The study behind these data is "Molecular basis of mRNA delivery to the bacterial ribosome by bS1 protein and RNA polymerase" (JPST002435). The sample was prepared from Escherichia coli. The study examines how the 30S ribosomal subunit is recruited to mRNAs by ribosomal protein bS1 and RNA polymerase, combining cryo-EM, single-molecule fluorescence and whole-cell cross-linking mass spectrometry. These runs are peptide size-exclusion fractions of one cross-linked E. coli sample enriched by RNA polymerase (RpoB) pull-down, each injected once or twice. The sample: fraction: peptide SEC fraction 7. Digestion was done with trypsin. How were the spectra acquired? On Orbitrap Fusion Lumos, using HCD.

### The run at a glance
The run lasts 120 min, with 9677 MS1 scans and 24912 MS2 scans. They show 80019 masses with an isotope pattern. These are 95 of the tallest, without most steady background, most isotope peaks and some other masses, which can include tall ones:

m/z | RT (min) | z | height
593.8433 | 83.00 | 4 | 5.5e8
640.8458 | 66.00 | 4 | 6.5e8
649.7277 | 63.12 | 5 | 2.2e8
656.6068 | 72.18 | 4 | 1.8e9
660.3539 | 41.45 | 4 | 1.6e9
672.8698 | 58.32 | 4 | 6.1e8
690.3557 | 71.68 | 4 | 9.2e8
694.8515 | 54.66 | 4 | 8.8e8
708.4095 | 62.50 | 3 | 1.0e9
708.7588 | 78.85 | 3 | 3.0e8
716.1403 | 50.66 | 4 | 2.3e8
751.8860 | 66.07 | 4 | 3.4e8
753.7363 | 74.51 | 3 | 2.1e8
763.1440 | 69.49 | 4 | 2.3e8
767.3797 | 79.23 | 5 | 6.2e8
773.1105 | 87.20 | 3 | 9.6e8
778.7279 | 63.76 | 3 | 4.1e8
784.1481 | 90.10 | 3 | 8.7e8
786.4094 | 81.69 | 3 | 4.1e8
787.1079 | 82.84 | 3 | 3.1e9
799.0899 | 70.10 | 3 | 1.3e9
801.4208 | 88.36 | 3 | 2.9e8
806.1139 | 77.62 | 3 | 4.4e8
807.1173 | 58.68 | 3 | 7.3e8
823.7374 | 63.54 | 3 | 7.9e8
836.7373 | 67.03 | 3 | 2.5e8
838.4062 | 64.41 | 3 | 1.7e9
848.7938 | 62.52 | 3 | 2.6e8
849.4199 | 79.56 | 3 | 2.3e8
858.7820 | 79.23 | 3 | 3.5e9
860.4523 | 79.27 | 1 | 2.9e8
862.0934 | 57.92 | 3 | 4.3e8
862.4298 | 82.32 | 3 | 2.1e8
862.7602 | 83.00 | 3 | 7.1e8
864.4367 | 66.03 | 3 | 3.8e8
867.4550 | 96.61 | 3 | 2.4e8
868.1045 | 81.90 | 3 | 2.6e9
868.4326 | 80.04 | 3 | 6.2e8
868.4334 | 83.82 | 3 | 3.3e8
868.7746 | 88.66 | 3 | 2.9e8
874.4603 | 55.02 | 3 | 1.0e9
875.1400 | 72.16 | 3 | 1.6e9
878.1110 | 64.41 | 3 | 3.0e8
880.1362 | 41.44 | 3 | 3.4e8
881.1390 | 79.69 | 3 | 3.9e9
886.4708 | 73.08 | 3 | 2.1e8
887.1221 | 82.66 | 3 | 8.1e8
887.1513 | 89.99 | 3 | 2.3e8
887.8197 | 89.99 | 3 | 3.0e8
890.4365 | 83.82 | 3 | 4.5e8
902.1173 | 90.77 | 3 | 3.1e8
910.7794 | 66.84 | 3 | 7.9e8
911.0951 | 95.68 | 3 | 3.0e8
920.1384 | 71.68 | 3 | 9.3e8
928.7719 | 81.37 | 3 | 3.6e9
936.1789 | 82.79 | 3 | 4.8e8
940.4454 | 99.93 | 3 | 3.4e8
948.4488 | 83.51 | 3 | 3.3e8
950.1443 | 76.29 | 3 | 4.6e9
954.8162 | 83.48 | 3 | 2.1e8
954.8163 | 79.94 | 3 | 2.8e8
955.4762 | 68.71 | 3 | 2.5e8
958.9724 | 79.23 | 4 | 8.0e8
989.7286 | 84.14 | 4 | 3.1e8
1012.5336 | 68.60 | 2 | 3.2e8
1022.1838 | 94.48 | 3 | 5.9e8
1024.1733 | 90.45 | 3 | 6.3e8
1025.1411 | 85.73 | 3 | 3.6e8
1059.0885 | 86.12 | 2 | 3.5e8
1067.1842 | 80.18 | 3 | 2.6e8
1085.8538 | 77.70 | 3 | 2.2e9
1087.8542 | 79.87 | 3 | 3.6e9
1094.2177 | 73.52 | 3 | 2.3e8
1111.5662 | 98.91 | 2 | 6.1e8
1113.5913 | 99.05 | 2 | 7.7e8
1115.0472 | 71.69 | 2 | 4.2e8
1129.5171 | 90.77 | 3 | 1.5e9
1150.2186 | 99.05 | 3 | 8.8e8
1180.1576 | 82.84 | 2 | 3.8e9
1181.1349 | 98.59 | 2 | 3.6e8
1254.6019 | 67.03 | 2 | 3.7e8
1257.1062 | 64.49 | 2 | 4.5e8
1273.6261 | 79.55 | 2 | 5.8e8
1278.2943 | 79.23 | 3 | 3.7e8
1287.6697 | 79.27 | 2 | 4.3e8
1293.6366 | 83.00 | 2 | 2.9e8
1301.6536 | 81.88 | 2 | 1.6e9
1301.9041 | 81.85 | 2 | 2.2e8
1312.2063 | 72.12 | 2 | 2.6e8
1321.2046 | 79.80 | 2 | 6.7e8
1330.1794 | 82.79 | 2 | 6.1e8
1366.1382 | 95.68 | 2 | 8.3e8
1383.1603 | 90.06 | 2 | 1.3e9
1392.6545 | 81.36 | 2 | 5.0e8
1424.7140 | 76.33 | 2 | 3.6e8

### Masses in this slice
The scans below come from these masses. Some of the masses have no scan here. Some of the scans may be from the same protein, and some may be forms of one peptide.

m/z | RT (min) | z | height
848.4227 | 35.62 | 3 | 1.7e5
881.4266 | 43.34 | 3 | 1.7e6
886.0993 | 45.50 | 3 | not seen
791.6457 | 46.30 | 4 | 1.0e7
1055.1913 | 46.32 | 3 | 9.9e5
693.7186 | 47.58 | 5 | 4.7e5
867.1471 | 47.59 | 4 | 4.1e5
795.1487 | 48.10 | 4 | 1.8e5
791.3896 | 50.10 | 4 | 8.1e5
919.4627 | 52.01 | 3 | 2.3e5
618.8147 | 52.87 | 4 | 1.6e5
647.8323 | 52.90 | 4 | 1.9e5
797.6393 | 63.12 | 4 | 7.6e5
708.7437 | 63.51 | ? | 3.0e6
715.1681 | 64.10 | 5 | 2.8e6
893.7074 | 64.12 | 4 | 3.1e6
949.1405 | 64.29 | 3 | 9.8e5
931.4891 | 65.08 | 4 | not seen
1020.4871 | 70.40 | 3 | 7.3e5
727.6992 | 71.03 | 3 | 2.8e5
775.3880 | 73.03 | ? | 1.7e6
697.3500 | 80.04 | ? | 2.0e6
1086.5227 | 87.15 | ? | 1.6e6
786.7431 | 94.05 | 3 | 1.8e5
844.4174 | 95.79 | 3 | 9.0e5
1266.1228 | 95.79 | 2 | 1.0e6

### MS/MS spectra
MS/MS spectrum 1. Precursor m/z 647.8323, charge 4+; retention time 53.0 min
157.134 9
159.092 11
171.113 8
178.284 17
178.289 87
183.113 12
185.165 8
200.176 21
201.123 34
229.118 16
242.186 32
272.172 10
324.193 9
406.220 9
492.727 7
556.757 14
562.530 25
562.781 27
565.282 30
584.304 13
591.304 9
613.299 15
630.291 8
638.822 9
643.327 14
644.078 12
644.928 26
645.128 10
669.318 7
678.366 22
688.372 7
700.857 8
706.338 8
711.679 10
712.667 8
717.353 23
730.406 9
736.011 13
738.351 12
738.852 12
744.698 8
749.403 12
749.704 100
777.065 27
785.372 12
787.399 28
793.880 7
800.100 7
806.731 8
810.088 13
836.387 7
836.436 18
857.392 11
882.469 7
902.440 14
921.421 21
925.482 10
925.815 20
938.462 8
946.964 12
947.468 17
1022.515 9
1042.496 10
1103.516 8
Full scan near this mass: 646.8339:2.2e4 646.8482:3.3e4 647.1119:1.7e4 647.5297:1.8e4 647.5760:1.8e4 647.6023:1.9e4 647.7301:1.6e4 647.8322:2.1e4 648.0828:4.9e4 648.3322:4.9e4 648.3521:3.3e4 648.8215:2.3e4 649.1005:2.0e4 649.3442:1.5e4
Peptide: EVLPPQHNC[+57.0215]LHQLWSALSTTEK
Assignment confidence: highly likely
Not ruled out: none
Peak identities:
- immonium W, 159.092
- a2, 201.123
- b2, 229.118
- b3-H2O, 324.193
- y19 4+, 562.530
- y19 4+ 13C, 562.781
- y5, 565.282
- p-H2O 4+, 643.327
- y6, 678.366
- y12 2+, 700.857
- y18 3+, 717.353
- y7, 749.403
- y19 3+, 749.704
- y20 3+, 787.399
- y8, 836.436
- b16-H2O 2+, 946.964
- b16-H2O 2+ 13C, 947.468
- y9, 1022.515

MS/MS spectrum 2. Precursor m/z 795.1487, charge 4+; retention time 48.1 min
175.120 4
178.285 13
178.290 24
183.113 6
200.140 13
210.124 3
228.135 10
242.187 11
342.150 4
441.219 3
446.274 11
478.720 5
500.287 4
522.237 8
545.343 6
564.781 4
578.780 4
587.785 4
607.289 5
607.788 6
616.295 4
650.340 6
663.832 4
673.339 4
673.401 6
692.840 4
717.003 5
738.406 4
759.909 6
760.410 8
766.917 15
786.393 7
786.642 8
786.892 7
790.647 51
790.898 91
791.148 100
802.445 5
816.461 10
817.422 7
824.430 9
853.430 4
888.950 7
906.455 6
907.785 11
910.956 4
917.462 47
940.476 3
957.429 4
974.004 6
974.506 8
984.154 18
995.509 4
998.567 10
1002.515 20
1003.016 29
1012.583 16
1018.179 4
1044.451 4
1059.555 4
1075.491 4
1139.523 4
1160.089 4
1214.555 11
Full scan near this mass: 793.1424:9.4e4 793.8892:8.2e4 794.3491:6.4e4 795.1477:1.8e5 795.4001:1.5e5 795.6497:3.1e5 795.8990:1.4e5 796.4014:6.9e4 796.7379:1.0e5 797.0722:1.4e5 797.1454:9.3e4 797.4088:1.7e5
Peptide: QVMVYTHDSIGLGEDGPTHQPVE[+14.0157]QVASLR
Assignment confidence: more likely than not
Not ruled out: none
Peak identities:
- y1, 175.120
- a2, 200.140
- b2-H2O, 210.124
- b2, 228.135
- b3-NH3, 342.150
- b4-NH3, 441.219
- y4, 446.274
- b8-H2O 2+, 478.720
- b9-H2O 2+, 522.237
- y5, 545.343
- b10-H2O 2+, 578.780
- b10 2+, 587.785
- b11-H2O 2+, 607.289
- b11-NH3 2+, 607.788
- b11 2+, 616.295
- b12-H2O 2+, 663.832
- y6, 673.401
- b13-NH3 2+, 692.840
- y13 2+, 738.406
- y14 2+, 766.917
- p-H2O 4+, 790.647
- p-NH3 4+, 790.898
- p-NH3 4+ 13C, 791.148
- y7, 816.461
- y15 2+, 824.430
- y16 2+, 888.950
- y17 2+, 917.462
- y26 3+, 940.476
- y18 2+, 974.004
- y18 2+ 13C, 974.506
- y27 3+, 984.154
- y19 2+, 1002.515
- y19 2+ 13C, 1003.016
- y9, 1012.583
- b9-NH3, 1044.451
- y22 2+, 1160.089
- b11-NH3, 1214.555

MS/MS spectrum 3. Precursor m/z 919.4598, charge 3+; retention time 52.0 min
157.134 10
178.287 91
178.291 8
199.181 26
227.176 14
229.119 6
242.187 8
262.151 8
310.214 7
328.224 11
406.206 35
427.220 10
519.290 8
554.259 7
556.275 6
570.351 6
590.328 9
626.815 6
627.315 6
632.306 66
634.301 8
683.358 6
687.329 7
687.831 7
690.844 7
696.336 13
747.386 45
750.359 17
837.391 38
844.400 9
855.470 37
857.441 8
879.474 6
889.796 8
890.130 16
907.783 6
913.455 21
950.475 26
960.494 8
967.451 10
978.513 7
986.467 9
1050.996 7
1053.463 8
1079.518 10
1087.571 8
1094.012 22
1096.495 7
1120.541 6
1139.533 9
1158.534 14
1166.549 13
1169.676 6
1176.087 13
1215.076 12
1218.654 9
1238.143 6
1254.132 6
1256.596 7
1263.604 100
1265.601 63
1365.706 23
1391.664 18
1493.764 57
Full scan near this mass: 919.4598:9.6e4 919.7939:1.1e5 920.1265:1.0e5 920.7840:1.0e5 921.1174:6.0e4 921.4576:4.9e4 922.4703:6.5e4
Peptide: LITLESQENHSIQPSELSC[+57.0215]ALGSSR
Assignment confidence: almost certain
Not ruled out: none
Peak identities:
- a2, 199.181
- b2, 227.176
- y2, 262.151
- b3-H2O, 310.214
- b3, 328.224
- y4, 406.206
- internal PSEL, 427.220
- y5, 519.290
- b5, 570.351
- y6, 590.328
- b11 2+, 626.815
- b11 2+ 13C, 627.315
- y12 2+, 632.306
- b12 2+, 683.358
- y13-H2O 2+, 687.329
- y13-H2O 2+ 13C, 687.831
- y13 2+, 696.336
- b13 2+, 747.386
- y7, 750.359
- y8, 837.391
- p-H2O 3+, 913.455
- y9, 950.475
- b17 2+, 960.494
- y18 2+, 986.467
- y10, 1079.518
- y20 2+, 1094.012
- y21 2+, 1158.534
- y11, 1166.549
- b21 2+, 1176.087
- y22 2+, 1215.076
- y23-H2O 2+, 1256.596
- y12, 1263.604
- y23 2+, 1265.601
- b12, 1365.706
- y13, 1391.664
- b13, 1493.764

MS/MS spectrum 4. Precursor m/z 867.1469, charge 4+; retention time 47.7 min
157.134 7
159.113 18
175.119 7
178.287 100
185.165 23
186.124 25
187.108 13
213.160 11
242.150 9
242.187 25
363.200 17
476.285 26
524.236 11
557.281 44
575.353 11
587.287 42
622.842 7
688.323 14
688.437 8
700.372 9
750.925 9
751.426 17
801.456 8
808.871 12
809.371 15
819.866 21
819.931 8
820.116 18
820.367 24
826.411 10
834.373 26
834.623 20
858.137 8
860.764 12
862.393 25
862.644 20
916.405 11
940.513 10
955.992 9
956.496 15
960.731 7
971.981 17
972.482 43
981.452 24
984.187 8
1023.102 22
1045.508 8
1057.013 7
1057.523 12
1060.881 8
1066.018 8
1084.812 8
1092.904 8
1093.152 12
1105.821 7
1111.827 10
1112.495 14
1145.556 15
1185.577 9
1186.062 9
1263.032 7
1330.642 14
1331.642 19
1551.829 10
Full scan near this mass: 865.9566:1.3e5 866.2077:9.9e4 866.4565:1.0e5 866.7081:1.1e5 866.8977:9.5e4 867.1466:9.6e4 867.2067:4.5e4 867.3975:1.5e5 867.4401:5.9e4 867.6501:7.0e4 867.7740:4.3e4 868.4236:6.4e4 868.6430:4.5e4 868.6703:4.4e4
Peptide: IVGKPDSDKPSMDMDQHFNGINHTFEYGDGI isolated at M+1
Assignment confidence: about even
Not ruled out: none
Peak identities:
- a2, 185.165
- b2, 213.160
- a3, 242.187
- y5, 524.236
- b15 2+, 808.871
- b15 2+ 13C, 809.371
- p-H2O 4+, 862.393
- p-NH3 4+, 862.644
- y16-NH3 2+, 916.405
- b9, 940.513
- y27 3+, 1023.102
- y29 3+, 1084.812
- b30 3+, 1111.827
- y22 2+, 1263.032

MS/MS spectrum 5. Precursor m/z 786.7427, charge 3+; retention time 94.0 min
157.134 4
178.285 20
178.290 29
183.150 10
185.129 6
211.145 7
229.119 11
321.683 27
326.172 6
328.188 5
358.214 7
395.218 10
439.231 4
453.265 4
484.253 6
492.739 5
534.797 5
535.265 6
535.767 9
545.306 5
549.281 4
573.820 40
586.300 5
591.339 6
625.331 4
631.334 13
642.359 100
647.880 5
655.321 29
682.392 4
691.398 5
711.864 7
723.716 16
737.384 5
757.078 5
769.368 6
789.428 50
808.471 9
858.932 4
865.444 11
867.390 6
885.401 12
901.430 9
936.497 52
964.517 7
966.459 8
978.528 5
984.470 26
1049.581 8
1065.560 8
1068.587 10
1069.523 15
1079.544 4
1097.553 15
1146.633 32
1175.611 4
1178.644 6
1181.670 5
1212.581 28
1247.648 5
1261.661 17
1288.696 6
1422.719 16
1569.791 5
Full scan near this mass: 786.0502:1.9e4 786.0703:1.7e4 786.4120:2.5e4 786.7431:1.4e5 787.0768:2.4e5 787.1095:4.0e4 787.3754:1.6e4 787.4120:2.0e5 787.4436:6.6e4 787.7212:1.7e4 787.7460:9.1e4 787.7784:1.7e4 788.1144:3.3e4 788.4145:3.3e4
Peptide: LAFSTDSYVIDPLFFPGGNIGK
Assignment confidence: highly likely
Not ruled out: none
Peak identities:
- a2, 157.134
- internal PL-CO, 183.150
- b2, 185.129
- internal PL, 211.145
- internal ID, 229.119
- y7 2+, 321.683
- internal IDP, 326.172
- internal VID, 328.188
- internal PLF, 358.214
- y8 2+, 395.218
- internal PGGNI, 439.231
- y6, 545.306
- y11 2+, 573.820
- y7-NH3, 625.331
- y12 2+, 631.334
- y7, 642.359
- y8, 789.428
- b8-H2O, 867.390
- b8, 885.401
- y9, 936.497
- b9-H2O, 966.459
- b9, 984.470
- y10, 1049.581
- b10-H2O, 1079.544
- b10, 1097.553
- y11, 1146.633
- b11, 1212.581
- y12, 1261.661
- b13, 1422.719
- b14, 1569.791

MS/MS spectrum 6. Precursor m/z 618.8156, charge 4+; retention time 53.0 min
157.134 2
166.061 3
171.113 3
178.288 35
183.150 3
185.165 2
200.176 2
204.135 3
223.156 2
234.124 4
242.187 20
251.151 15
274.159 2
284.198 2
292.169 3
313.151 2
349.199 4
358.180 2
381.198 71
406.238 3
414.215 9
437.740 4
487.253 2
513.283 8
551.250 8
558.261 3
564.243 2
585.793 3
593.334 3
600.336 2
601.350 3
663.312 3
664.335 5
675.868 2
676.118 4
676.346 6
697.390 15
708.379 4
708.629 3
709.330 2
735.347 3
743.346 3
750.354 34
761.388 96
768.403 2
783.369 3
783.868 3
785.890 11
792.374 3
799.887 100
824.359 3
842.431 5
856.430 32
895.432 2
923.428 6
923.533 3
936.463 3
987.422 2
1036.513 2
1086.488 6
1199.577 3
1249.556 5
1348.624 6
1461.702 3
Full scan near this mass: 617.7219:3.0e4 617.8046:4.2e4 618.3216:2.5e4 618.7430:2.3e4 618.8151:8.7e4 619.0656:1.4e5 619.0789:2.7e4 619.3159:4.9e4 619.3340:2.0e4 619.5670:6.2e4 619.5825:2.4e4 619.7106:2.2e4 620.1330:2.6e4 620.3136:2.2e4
Peptide: LHYVYPYPHVDDVIPLM[+15.9949]AEGK
Assignment confidence: almost certain
Not ruled out: none
Peak identities:
- y2, 204.135
- a2, 223.156
- b2, 251.151
- y7-CH4SO 2+, 349.199
- internal PLM[+15.9949], 358.180
- y7 2+, 381.198
- b3, 414.215
- y8 2+, 437.740
- y5-CH4SO, 487.253
- b4, 513.283
- y5, 551.250
- internal PLM[+15.9949]AE, 558.261
- internal PHVDD, 564.243
- b9 2+, 585.793
- y6-CH4SO, 600.336
- internal PHVDDV, 663.312
- y6, 664.335
- b5, 676.346
- y7-CH4SO, 697.390
- internal PYPHVD, 709.330
- b12 2+, 750.354
- y7, 761.388
- b13 2+, 799.887
- b14 2+, 856.430
- b7, 936.463

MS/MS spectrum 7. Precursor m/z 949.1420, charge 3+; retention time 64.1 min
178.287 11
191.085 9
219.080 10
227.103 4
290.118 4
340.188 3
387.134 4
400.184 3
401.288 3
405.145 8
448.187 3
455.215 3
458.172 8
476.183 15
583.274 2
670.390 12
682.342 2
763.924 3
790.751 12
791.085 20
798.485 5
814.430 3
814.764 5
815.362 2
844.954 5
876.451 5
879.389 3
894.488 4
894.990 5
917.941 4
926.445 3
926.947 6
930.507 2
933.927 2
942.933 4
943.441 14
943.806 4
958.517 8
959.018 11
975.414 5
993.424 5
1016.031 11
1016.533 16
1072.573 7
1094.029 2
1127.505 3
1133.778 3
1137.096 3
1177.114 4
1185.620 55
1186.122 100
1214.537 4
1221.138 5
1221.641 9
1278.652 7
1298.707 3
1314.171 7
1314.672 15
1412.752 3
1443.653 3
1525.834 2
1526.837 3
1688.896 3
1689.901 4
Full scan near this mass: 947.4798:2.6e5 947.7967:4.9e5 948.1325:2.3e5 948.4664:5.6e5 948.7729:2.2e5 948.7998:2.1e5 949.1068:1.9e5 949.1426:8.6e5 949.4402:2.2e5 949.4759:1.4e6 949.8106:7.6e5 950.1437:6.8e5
Peptide: SMADAPEIDGAVYLNGETNVKPGDILR
Assignment confidence: almost certain
Not ruled out: none
Peak identities:
- a2, 191.085
- b2, 219.080
- internal PE, 227.103
- b3, 290.118
- internal PEI, 340.188
- b4-H2O, 387.134
- y3, 401.288
- b4, 405.145
- a5, 448.187
- internal PEID, 455.215
- b5-H2O, 458.172
- b5, 476.183
- internal PEIDGA, 583.274
- y6, 670.390
- y7, 798.485
- b8, 815.362
- y15 2+, 844.954
- y25 3+, 876.451
- y16 2+, 894.488
- y16 2+ 13C, 894.990
- y18 2+, 958.517
- y18 2+ 13C, 959.018
- y19 2+, 1016.031
- y19 2+ 13C, 1016.533
- y20 2+, 1072.573
- y21 2+, 1137.096
- y22-NH3 2+, 1177.114
- y22 2+, 1185.620
- y22 2+ 13C, 1186.122
- y23 2+, 1221.138
- y23 2+ 13C, 1221.641
- y24 2+, 1278.652
- y12, 1298.707
- y25 2+, 1314.171
- y25 2+ 13C, 1314.672
- y13, 1412.752
- y14, 1525.834
- y14 13C, 1526.837
- y15, 1688.896
- y15 13C, 1689.901

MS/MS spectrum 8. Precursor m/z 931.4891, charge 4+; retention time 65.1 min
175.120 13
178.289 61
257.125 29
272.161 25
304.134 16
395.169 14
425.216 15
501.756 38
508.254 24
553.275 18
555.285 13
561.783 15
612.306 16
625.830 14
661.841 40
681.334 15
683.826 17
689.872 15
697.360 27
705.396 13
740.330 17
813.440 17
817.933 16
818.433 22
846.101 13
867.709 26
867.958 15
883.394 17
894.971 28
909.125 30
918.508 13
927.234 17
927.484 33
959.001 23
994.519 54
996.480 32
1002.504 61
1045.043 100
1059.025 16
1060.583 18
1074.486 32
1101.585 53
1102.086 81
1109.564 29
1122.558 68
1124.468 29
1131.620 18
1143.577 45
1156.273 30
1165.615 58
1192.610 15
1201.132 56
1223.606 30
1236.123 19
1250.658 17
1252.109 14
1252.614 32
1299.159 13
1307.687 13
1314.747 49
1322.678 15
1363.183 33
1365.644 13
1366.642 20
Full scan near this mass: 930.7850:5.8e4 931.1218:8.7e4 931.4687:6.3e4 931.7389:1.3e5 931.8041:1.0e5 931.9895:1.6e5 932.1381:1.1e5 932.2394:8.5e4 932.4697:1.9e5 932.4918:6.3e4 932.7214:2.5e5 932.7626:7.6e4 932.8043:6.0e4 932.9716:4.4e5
Peptide: AGQPAQQSDLINVAQLTAQYYVLKPEAGNAEHAVK
Assignment confidence: almost certain
Not ruled out: none
Peak identities:
- b3, 257.125
- b5, 425.216
- b6, 553.275
- y11 2+, 561.783
- y12 2+, 625.830
- b7, 681.334
- y15 2+, 813.440
- b9, 883.394
- y16 2+, 894.971
- p-NH3 4+, 927.234
- p-NH3 4+ 13C, 927.484
- y17 2+, 959.001
- y18 2+, 994.519
- b10, 996.480
- y19 2+, 1045.043
- y20 2+, 1101.585
- y20 2+ 13C, 1102.086
- b11, 1109.564
- y11, 1122.558
- y32 3+, 1156.273
- y21 2+, 1165.615
- y22-NH3 2+, 1192.610
- y22 2+, 1201.132
- b12, 1223.606
- y12, 1250.658
- y24 2+, 1307.687
- b13, 1322.678

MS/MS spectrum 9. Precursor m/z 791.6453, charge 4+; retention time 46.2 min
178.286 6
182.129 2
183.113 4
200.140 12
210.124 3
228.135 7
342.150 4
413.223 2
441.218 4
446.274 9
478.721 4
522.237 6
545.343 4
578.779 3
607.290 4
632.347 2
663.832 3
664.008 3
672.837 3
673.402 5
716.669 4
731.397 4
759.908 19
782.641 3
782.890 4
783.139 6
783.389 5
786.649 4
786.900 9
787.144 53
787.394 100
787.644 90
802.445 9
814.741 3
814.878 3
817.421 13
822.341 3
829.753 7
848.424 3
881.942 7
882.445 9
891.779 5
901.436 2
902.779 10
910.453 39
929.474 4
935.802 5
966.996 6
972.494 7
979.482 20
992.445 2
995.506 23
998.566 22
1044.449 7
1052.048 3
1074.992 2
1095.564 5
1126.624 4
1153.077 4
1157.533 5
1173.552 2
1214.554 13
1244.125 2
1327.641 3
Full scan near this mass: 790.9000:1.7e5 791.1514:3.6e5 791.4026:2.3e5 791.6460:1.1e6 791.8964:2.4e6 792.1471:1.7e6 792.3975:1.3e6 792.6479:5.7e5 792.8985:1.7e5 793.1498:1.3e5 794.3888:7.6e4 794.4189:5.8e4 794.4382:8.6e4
Peptide: QVMVYTHDSIGLGEDGPTHQPVEQVASLR
Assignment confidence: almost certain
Not ruled out: none
Peak identities:
- a2, 200.140
- b2-H2O, 210.124
- b2, 228.135
- b3-NH3, 342.150
- b4-NH3, 441.218
- y4, 446.274
- b8-H2O 2+, 478.721
- b9-H2O 2+, 522.237
- y5, 545.343
- b10-H2O 2+, 578.779
- b11-H2O 2+, 607.290
- y11 2+, 632.347
- b12-H2O 2+, 663.832
- y19 3+, 664.008
- b12 2+, 672.837
- y6, 673.402
- y13 2+, 731.397
- y14 2+, 759.908
- p-H2O 4+, 787.144
- p-NH3 4+, 787.394
- p-NH3 4+ 13C, 787.644
- y7, 802.445
- y23 3+, 814.741
- y15 2+, 817.421
- y24 3+, 848.424
- y16 2+, 881.942
- y16 2+ 13C, 882.445
- y25 3+, 902.779
- y17 2+, 910.453
- y26 3+, 935.802
- y18 2+, 966.996
- y27 3+, 979.482
- y19 2+, 995.506
- y9, 998.566
- b9-NH3, 1044.449
- y20 2+, 1052.048
- b20-NH3 2+, 1074.992
- y21 2+, 1095.564
- y10, 1126.624
- y22 2+, 1153.077
- b10-NH3, 1157.533
- b11-NH3, 1214.554
- b12-NH3, 1327.641

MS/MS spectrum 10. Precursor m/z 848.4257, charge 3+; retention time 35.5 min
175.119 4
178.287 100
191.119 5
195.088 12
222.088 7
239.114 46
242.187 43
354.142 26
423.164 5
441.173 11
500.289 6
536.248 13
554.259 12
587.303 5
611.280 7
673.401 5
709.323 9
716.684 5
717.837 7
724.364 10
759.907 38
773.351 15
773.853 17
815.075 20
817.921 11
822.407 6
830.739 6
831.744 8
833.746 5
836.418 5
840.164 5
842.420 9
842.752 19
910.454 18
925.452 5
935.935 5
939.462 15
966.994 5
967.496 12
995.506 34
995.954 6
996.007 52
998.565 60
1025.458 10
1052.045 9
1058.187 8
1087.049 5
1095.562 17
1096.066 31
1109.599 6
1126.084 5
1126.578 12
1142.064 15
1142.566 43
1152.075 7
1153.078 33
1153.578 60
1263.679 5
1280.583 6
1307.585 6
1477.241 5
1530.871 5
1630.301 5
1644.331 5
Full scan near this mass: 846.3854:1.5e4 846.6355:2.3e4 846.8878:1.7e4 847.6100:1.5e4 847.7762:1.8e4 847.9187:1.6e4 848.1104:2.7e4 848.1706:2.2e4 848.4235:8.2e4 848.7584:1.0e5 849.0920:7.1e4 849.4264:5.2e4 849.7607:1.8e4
Compared with scan 9, the neutral mass is about 620.30 Da lighter. Recurring here: that scan's y9, y14 2+, y17 2+, y18 2+, y19 2+, y20 2+, y21 2+ and y22 2+.
Peptide: THDSIGLGEDGPTHQPVEQVASLR
Assignment confidence: almost certain
Not ruled out: none
Peak identities:
- y1, 175.119
- b2, 239.114
- b3, 354.142
- b4-H2O, 423.164
- b4, 441.173
- b5-H2O, 536.248
- b5, 554.259
- b6, 611.280
- y6, 673.401
- b14 2+, 709.323
- b7, 724.364
- y14 2+, 759.907
- b15 2+, 773.351
- b15 2+ 13C, 773.853
- p-H2O 3+, 842.420
- p-NH3 3+, 842.752
- y17 2+, 910.454
- b18 2+, 935.935
- y18 2+, 966.994
- y18 2+ 13C, 967.496
- y19 2+, 995.506
- y19 2+ 13C, 996.007
- y9, 998.565
- b10, 1025.458
- y20 2+, 1052.045
- y21-NH3 2+, 1087.049
- y21 2+, 1095.562
- y21 2+ 13C, 1096.066
- y10-NH3, 1109.599
- y22 2+, 1153.078
- y22 2+ 13C, 1153.578
- y11, 1263.679
- b13, 1280.583

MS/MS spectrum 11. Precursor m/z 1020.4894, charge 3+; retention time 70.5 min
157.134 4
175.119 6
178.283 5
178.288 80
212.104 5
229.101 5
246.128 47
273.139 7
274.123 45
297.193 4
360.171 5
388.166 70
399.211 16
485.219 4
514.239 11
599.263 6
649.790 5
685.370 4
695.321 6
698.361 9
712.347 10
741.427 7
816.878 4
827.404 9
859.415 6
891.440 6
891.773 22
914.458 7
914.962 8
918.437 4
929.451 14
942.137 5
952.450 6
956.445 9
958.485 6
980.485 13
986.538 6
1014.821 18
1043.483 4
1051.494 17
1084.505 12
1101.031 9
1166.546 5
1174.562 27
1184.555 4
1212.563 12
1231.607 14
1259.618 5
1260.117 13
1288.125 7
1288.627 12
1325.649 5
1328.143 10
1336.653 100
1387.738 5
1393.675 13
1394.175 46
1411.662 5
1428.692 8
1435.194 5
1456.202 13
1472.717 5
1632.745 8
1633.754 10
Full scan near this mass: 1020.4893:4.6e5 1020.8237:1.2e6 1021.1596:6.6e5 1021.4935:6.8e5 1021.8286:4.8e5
Peptide: C[+57.0215]LNPGGIFVAQNGVC[+57.0215]FLQQEEAIDSHR
Assignment confidence: almost certain
Not ruled out: none
Peak identities:
- y1, 175.119
- internal NP, 212.104
- a2, 246.128
- b2, 274.123
- a3, 360.171
- b3, 388.166
- y3, 399.211
- b4, 485.219
- y4, 514.239
- b6, 599.263
- b7-NH3, 695.321
- y6, 698.361
- b7, 712.347
- y13 2+, 816.878
- y7, 827.404
- b8, 859.415
- y24 3+, 891.440
- y25 3+, 929.451
- y8, 956.445
- b9, 958.485
- p-NH3 3+, 1014.821
- y18 2+, 1051.494
- y9, 1084.505
- y19 2+, 1101.031
- y20 2+, 1174.562
- y10, 1212.563
- y22 2+, 1259.618
- y22 2+ 13C, 1260.117
- y23 2+, 1288.125
- y23 2+ 13C, 1288.627
- y11, 1325.649
- y24-NH3 2+, 1328.143
- y24 2+, 1336.653
- y25 2+, 1393.675
- y12, 1472.717
- y13, 1632.745
- y13 13C, 1633.754

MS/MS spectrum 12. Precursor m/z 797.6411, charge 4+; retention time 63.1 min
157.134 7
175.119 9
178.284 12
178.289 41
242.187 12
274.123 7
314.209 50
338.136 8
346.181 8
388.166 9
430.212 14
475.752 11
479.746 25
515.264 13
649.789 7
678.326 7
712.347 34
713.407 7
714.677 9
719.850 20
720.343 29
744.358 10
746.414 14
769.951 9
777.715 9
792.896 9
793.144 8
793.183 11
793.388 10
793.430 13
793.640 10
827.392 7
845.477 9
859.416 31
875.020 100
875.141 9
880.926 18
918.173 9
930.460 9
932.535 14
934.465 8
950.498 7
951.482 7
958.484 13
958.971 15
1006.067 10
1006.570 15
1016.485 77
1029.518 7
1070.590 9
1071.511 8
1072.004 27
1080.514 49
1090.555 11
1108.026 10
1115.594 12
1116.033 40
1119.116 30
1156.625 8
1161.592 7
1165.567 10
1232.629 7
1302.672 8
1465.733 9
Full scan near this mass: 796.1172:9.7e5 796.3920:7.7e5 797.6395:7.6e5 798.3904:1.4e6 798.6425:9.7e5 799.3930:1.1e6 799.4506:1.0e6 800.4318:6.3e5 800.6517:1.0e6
Compared with scan 11, this peptide measures about 128.09 Da heavier. Recurring here: that scan's b2, b3, b7, b8 and b9. Shifted by that mass, divided by the ion's charge: that scan's y13 2+ to 880.926 (y14 2+ here).
Peptide: C[+57.0215]LNPGGIFVAQNGVC[+57.0215]FLQQEEAIDSHRK
Assignment confidence: highly likely
Not ruled out: none
Peak identities:
- b2, 274.123
- b3, 388.166
- b7, 712.347
- y18 3+, 720.343
- p-H2O 4+, 793.144
- p-NH3 4+, 793.388
- p-NH3 4+ 13C, 793.640
- b8, 859.416
- y14 2+, 880.926
- y15 2+, 930.460
- b9, 958.484
- y16 2+, 958.971
- b10, 1029.518
- y18-NH3 2+, 1071.511

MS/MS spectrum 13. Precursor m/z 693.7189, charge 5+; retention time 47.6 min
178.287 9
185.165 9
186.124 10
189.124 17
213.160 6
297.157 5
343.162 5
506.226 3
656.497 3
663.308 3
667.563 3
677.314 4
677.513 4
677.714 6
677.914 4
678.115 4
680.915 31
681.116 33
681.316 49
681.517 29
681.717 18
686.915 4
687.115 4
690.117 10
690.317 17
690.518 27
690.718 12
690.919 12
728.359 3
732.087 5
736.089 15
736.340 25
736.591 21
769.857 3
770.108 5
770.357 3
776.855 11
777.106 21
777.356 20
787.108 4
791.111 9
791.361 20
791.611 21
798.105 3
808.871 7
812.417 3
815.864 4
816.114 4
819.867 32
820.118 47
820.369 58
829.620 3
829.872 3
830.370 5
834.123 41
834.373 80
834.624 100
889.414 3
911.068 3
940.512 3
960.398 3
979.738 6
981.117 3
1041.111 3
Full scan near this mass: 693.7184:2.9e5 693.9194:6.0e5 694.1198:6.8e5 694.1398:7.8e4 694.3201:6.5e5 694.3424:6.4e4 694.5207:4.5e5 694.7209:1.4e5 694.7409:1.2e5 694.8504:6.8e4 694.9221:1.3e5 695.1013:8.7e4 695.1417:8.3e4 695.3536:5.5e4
Peptide: IVGKPDSDKPSMDMDQHFNGINHTFEYGDGI
Assignment confidence: about even
Not ruled out: none
Peak identities:
- a2, 185.165
- y2, 189.124
- b2, 213.160
- y4-H2O, 343.162
- y5-H2O, 506.226
- p-H2O 5+, 690.117
- p-NH3 5+, 690.317
- p-NH3 5+ 13C, 690.518
- p-NH3 5+ 13C2, 690.718
- p-NH3 5+ 13C3, 690.919
- b15 2+, 808.871
- b8, 812.417
- b9, 940.512
- b26 3+, 981.117

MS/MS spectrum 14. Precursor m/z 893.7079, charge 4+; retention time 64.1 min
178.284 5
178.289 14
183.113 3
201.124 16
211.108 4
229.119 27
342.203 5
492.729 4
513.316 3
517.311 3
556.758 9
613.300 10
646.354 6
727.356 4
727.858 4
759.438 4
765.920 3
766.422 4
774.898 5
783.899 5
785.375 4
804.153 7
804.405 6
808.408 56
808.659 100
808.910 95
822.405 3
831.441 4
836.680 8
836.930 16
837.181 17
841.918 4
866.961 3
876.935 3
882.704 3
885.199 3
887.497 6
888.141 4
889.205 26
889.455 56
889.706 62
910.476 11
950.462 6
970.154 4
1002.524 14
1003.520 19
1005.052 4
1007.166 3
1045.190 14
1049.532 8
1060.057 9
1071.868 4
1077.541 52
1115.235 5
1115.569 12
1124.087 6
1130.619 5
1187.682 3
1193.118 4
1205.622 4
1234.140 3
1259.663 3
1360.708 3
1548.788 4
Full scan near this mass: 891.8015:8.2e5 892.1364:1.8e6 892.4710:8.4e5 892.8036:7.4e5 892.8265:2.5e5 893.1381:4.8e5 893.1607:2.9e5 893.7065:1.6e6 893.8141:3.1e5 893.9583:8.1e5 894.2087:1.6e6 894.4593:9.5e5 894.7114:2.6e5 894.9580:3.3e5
Relative to scan 1, this peptide measures about 983.50 Da heavier. The peaks in common include scan 1's b2. Shifted by that mass, divided by the ion's charge: that scan's y5 to 1548.788 (y13 here), y18 3+ to 1045.190 (y26 3+ here), y19 3+ to 1077.541 (y27 3+ here), y19 4+ to 808.408 (y27 4+ here), y20 3+ to 1115.235 (y28 3+ here).
Peptide: EVLPPQHNC[+57.0215]LHQLWSALSTTEKDQLEQITR
Assignment confidence: almost certain
Not ruled out: none
Peak identities:
- a2, 201.124
- b2-H2O, 211.108
- b2, 229.119
- b3, 342.203
- y4, 517.311
- y5, 646.354
- b12 2+, 727.356
- b12 2+ 13C, 727.858
- y6, 759.438
- y13 2+, 774.898
- b13 2+, 783.899
- y27 4+, 808.408
- y27 4+ 13C, 808.659
- y27 4+ 13C2, 808.910
- y14 2+, 831.441
- y28 4+, 836.680
- y28 4+ 13C, 836.930
- y28 4+ 13C2, 837.181
- y15 2+, 866.961
- b14 2+, 876.935
- y7, 887.497
- p-H2O 4+, 889.205
- p-NH3 4+, 889.455
- p-NH3 4+ 13C, 889.706
- y16 2+, 910.476
- y24 3+, 970.154
- y8, 1002.524
- y17 2+, 1003.520
- y26 3+, 1045.190
- y18 2+, 1060.057
- y27 3+, 1077.541
- y28 3+, 1115.235
- y19-NH3 2+, 1115.569
- y19 2+, 1124.087
- y9, 1130.619
- y10, 1259.663
- y11, 1360.708
- y13, 1548.788

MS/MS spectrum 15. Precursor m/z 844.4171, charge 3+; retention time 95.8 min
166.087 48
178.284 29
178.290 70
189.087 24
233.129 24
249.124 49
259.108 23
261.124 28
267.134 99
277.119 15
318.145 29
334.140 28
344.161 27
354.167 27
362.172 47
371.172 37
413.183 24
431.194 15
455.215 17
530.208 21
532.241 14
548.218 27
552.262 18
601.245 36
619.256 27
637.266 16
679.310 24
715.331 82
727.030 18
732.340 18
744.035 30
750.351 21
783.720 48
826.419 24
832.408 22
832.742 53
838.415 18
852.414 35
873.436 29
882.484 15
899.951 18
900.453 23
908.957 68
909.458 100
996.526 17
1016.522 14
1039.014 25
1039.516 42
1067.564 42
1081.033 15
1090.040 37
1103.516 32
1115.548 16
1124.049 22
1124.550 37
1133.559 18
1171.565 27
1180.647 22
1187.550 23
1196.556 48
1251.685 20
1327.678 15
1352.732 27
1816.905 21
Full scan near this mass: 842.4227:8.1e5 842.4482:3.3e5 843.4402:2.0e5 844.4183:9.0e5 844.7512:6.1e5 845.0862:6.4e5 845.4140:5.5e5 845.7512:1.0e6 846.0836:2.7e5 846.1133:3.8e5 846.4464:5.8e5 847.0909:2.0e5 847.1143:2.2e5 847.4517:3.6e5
Peptide: EFGMTAIANGISLHGGFLPYTSTF
Assignment confidence: highly likely
Not ruled out: none
Peak identities:
- y1, 166.087
- a2, 249.124
- b2-H2O, 259.108
- y2, 267.134
- b2, 277.119
- b3, 334.140
- internal PYT-H2O, 344.161
- y3, 354.167
- internal PYT, 362.172
- y4, 455.215
- b5-H2O, 548.218
- b6-H2O, 619.256
- b6, 637.266
- y6, 715.331
- b7-H2O, 732.340
- b7, 750.351
- p-H2O 3+, 838.415
- b17 2+, 852.414
- b18-H2O 2+, 899.951
- b18-H2O 2+ 13C, 900.453
- b18 2+, 908.957
- b18 2+ 13C, 909.458
- b20 2+, 1039.014
- b20 2+ 13C, 1039.516
- b21-NH3 2+, 1081.033
- b22-H2O 2+, 1124.049
- b22-NH3 2+, 1124.550
- b18, 1816.905

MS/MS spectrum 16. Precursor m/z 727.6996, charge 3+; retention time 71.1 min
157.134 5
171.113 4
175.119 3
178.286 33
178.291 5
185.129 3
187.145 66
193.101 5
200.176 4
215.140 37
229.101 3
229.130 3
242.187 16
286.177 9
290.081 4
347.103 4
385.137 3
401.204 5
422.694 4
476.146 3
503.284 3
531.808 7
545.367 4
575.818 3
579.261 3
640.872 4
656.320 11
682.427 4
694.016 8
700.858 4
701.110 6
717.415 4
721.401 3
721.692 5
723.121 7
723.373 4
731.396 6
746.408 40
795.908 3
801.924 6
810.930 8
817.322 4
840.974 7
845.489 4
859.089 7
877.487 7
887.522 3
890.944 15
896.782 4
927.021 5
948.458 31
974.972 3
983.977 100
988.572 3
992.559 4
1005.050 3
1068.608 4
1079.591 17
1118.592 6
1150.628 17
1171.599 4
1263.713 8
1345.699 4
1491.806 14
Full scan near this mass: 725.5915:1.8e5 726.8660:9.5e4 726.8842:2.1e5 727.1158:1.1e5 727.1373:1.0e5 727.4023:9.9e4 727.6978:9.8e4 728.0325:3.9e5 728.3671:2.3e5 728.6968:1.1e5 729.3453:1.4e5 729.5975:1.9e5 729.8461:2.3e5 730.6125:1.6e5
Peptide: TLADC[+57.0215]EPMLASFYHATLLK
Assignment confidence: almost certain
Not ruled out: none
Peak identities:
- internal LA-CO, 157.134
- internal LA, 185.129
- y3 2+, 187.145
- b2, 215.140
- internal PM, 229.101
- y2-H2O, 242.187
- b3, 286.177
- internal C[+57.0215]E, 290.081
- internal ADC[+57.0215], 347.103
- b4, 401.204
- internal ADC[+57.0215]E, 476.146
- y5, 545.367
- y10 2+, 575.818
- y17 3+, 656.320
- y6, 682.427
- y18 3+, 694.016
- p-H2O 3+, 721.692
- y13 2+, 746.408
- y14-H2O 2+, 801.924
- y14 2+, 810.930
- y7, 845.489
- y15 2+, 890.944
- y16 2+, 948.458
- y17-H2O 2+, 974.972
- y17 2+, 983.977
- y8, 992.559
- y9, 1079.591
- y10, 1150.628
- y11, 1263.713
- y13, 1491.806

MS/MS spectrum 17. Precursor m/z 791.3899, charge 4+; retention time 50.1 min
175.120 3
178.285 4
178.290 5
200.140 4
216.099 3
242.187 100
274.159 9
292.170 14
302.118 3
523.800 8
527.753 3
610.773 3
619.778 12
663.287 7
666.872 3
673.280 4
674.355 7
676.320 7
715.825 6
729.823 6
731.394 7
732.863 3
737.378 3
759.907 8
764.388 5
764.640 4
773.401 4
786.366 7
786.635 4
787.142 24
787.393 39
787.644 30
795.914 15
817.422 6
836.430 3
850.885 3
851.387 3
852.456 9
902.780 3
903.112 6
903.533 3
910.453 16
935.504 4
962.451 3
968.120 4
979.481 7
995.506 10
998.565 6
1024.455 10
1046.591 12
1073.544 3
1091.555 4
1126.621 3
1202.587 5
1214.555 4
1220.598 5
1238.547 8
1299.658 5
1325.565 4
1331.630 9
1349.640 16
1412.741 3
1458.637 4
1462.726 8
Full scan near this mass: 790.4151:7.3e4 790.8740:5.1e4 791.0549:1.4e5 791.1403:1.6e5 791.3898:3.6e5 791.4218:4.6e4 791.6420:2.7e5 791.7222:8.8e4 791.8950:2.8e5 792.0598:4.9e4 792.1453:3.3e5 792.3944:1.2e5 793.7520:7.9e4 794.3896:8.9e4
Against scan 9, the neutral mass is about 1.02 Da lighter. Shared peaks include that scan's y9, y10, y13 2+, y14 2+, y15 2+, y17 2+, y19 2+ and y25 3+.
Peptide: [-17.0265]-QVM[+15.9949]VYTHDSIGLGEDGPTHQPVEQVASLR
Assignment confidence: highly likely
Not ruled out: none
Peak identities:
- y1, 175.120
- y12-NH3 2+, 674.355
- y13 2+, 731.394
- y14 2+, 759.907
- y15 2+, 817.422
- y25 3+, 902.780
- y25 3+ 13C, 903.112
- y17 2+, 910.453
- y19 2+, 995.506
- y9, 998.565
- y10, 1126.621

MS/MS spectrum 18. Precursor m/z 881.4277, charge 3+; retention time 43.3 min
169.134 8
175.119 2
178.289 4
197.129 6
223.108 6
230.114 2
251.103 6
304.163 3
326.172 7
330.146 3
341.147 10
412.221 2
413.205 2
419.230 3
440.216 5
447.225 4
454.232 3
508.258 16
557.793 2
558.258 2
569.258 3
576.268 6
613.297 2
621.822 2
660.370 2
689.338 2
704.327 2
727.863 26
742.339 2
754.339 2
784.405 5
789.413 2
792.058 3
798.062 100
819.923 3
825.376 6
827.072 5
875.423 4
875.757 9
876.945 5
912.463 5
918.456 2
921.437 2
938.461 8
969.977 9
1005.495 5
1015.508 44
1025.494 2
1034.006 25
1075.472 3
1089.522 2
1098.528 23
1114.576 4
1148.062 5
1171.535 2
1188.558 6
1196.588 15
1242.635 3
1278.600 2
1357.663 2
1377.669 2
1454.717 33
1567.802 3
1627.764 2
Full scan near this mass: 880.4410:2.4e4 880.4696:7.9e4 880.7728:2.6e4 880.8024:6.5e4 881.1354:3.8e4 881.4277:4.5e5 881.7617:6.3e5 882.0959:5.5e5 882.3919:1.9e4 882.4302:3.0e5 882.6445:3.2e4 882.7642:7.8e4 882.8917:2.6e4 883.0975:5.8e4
Peptide: YSPVEGADANALPDQVPEEVKEER
Assignment confidence: almost certain
Not ruled out: none
Peak identities:
- internal PV-CO, 169.134
- y1, 175.119
- internal PV, 197.129
- a2, 223.108
- b2, 251.103
- y2, 304.163
- internal PVE, 326.172
- b3-H2O, 330.146
- internal PDQ, 341.147
- internal SPVE, 413.205
- a4, 419.230
- internal PDQV, 440.216
- b4, 447.225
- internal LPDQ, 454.232
- y8 2+, 508.258
- y9 2+, 557.793
- b5-H2O, 558.258
- internal PVEGAD, 569.258
- b5, 576.268
- y10 2+, 621.822
- y5, 660.370
- b7, 704.327
- y12 2+, 727.863
- y13 2+, 784.405
- y6, 789.413
- y22 3+, 798.062
- y14 2+, 819.923
- y23 3+, 827.072
- p-H2O 3+, 875.423
- p-NH3 3+, 875.757
- y15 2+, 876.945
- y16 2+, 912.463
- y7, 918.456
- y17 2+, 969.977
- y18 2+, 1005.495
- y8, 1015.508
- y19-NH3 2+, 1025.494
- y19 2+, 1034.006
- b11, 1075.472
- y20-H2O 2+, 1089.522
- y20 2+, 1098.528
- y9, 1114.576
- y21 2+, 1148.062
- b12-NH3, 1171.535
- b12, 1188.558
- y22 2+, 1196.588
- y10, 1242.635
- y11, 1357.663
- y12, 1454.717
- y13, 1567.802
- b16, 1627.764

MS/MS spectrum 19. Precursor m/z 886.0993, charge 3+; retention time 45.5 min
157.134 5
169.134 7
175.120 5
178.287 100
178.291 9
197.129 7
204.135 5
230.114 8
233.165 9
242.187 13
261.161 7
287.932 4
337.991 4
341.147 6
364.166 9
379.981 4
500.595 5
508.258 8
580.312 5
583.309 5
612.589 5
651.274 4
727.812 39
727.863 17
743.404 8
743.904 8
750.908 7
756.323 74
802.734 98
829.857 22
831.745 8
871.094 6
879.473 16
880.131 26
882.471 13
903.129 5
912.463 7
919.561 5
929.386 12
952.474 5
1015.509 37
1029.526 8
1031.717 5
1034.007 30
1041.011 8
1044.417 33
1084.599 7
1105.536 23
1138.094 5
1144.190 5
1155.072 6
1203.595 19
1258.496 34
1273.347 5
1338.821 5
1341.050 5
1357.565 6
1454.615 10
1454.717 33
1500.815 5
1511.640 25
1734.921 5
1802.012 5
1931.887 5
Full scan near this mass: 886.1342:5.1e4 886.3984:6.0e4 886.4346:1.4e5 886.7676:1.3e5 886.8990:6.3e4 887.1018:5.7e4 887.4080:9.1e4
Peptide: YSPVE[+14.0157]GADANALPDQVPEEVKEER
Assignment confidence: less likely
Not ruled out: YSPVEGAD[+14.0157]ANALPDQVPEEVKEER - less likely
Localization is not certain.
Peak identities, taking the likeliest candidate:
- y1, 175.120
- y8 2+, 508.258
- y12 2+, 727.863
- y22 3+, 802.734
- y23 3+, 831.745
- y16 2+, 912.463
- y8, 1015.509
- y19 2+, 1034.007
- y20 2+, 1105.536
- y21 2+, 1155.072
- y22 2+, 1203.595
- y12, 1454.717

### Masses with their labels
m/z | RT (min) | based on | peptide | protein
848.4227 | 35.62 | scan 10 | THDSIGLGEDGPTHQPVEQVASLR | tktA
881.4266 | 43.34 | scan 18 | YSPVEGADANALPDQVPEEVKEER | rimO
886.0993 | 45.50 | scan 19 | YSPVE[+14.0157]GADANALPDQVPEEVKEER (only a guess) | rimO, if the peptide is right
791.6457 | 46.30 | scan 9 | QVMVYTHDSIGLGEDGPTHQPVEQVASLR | tktA
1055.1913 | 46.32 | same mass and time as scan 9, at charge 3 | QVMVYTHDSIGLGEDGPTHQPVEQVASLR | tktA
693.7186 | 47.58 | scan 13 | IVGKPDSDKPSMDMDQHFNGINHTFEYGDGI (uncertain) | cysE, if the peptide is right
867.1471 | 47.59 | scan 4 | IVGKPDSDKPSMDMDQHFNGINHTFEYGDGI isolated at M+1 (uncertain) | cysE, if the peptide is right
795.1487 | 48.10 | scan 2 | QVMVYTHDSIGLGEDGPTHQPVE[+14.0157]QVASLR (uncertain) | tktA, if the peptide is right
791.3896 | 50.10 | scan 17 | [-17.0265]-QVM[+15.9949]VYTHDSIGLGEDGPTHQPVEQVASLR | tktA
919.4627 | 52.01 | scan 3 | LITLESQENHSIQPSELSC[+57.0215]ALGSSR | mprA
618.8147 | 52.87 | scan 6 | LHYVYPYPHVDDVIPLM[+15.9949]AEGK | rimO
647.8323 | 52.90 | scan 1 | EVLPPQHNC[+57.0215]LHQLWSALSTTEK | mprA
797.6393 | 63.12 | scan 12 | C[+57.0215]LNPGGIFVAQNGVC[+57.0215]FLQQEEAIDSHRK | speE
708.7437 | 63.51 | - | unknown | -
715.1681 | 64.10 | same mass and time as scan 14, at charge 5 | EVLPPQHNC[+57.0215]LHQLWSALSTTEKDQLEQITR | mprA
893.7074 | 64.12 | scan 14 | EVLPPQHNC[+57.0215]LHQLWSALSTTEKDQLEQITR | mprA
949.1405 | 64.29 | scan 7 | SMADAPEIDGAVYLNGETNVKPGDILR | rimO
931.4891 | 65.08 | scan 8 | AGQPAQQSDLINVAQLTAQYYVLKPEAGNAEHAVK | pgm
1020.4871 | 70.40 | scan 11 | C[+57.0215]LNPGGIFVAQNGVC[+57.0215]FLQQEEAIDSHR | speE
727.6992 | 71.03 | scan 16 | TLADC[+57.0215]EPMLASFYHATLLK | cysE
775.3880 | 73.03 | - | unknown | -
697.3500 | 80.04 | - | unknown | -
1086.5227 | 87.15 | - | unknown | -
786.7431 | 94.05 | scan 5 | LAFSTDSYVIDPLFFPGGNIGK | hypE
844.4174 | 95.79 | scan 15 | EFGMTAIANGISLHGGFLPYTSTF | tktA
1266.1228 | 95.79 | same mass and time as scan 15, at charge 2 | EFGMTAIANGISLHGGFLPYTSTF | tktA

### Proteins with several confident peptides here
- Scans 1, 3 and 14: 3 peptides of Transcriptional repressor MprA (mprA, P0ACS1). These scans cover residues 61-85 and 127-156 of its 176 residues.
- Scans 6, 7 and 18: 3 peptides of Ribosomal protein uS12 methylthiotransferase RimO (rimO, P0AEI5). These scans cover residues 235-255, 336-359 and 399-425 of its 441 residues. Scan 19 may belong here too.
- Scans 9, 10, 15 and 17: 3 peptides of Transketolase 1 (tktA, P27302). These scans cover residues 411-434 and 455-483 of its 663 residues. Scan 2 may belong here too.
- Scans 11 and 12: 2 peptides of Polyamine aminopropyltransferase (speE, P66834). These scans cover residues 181-208 of its 288 residues.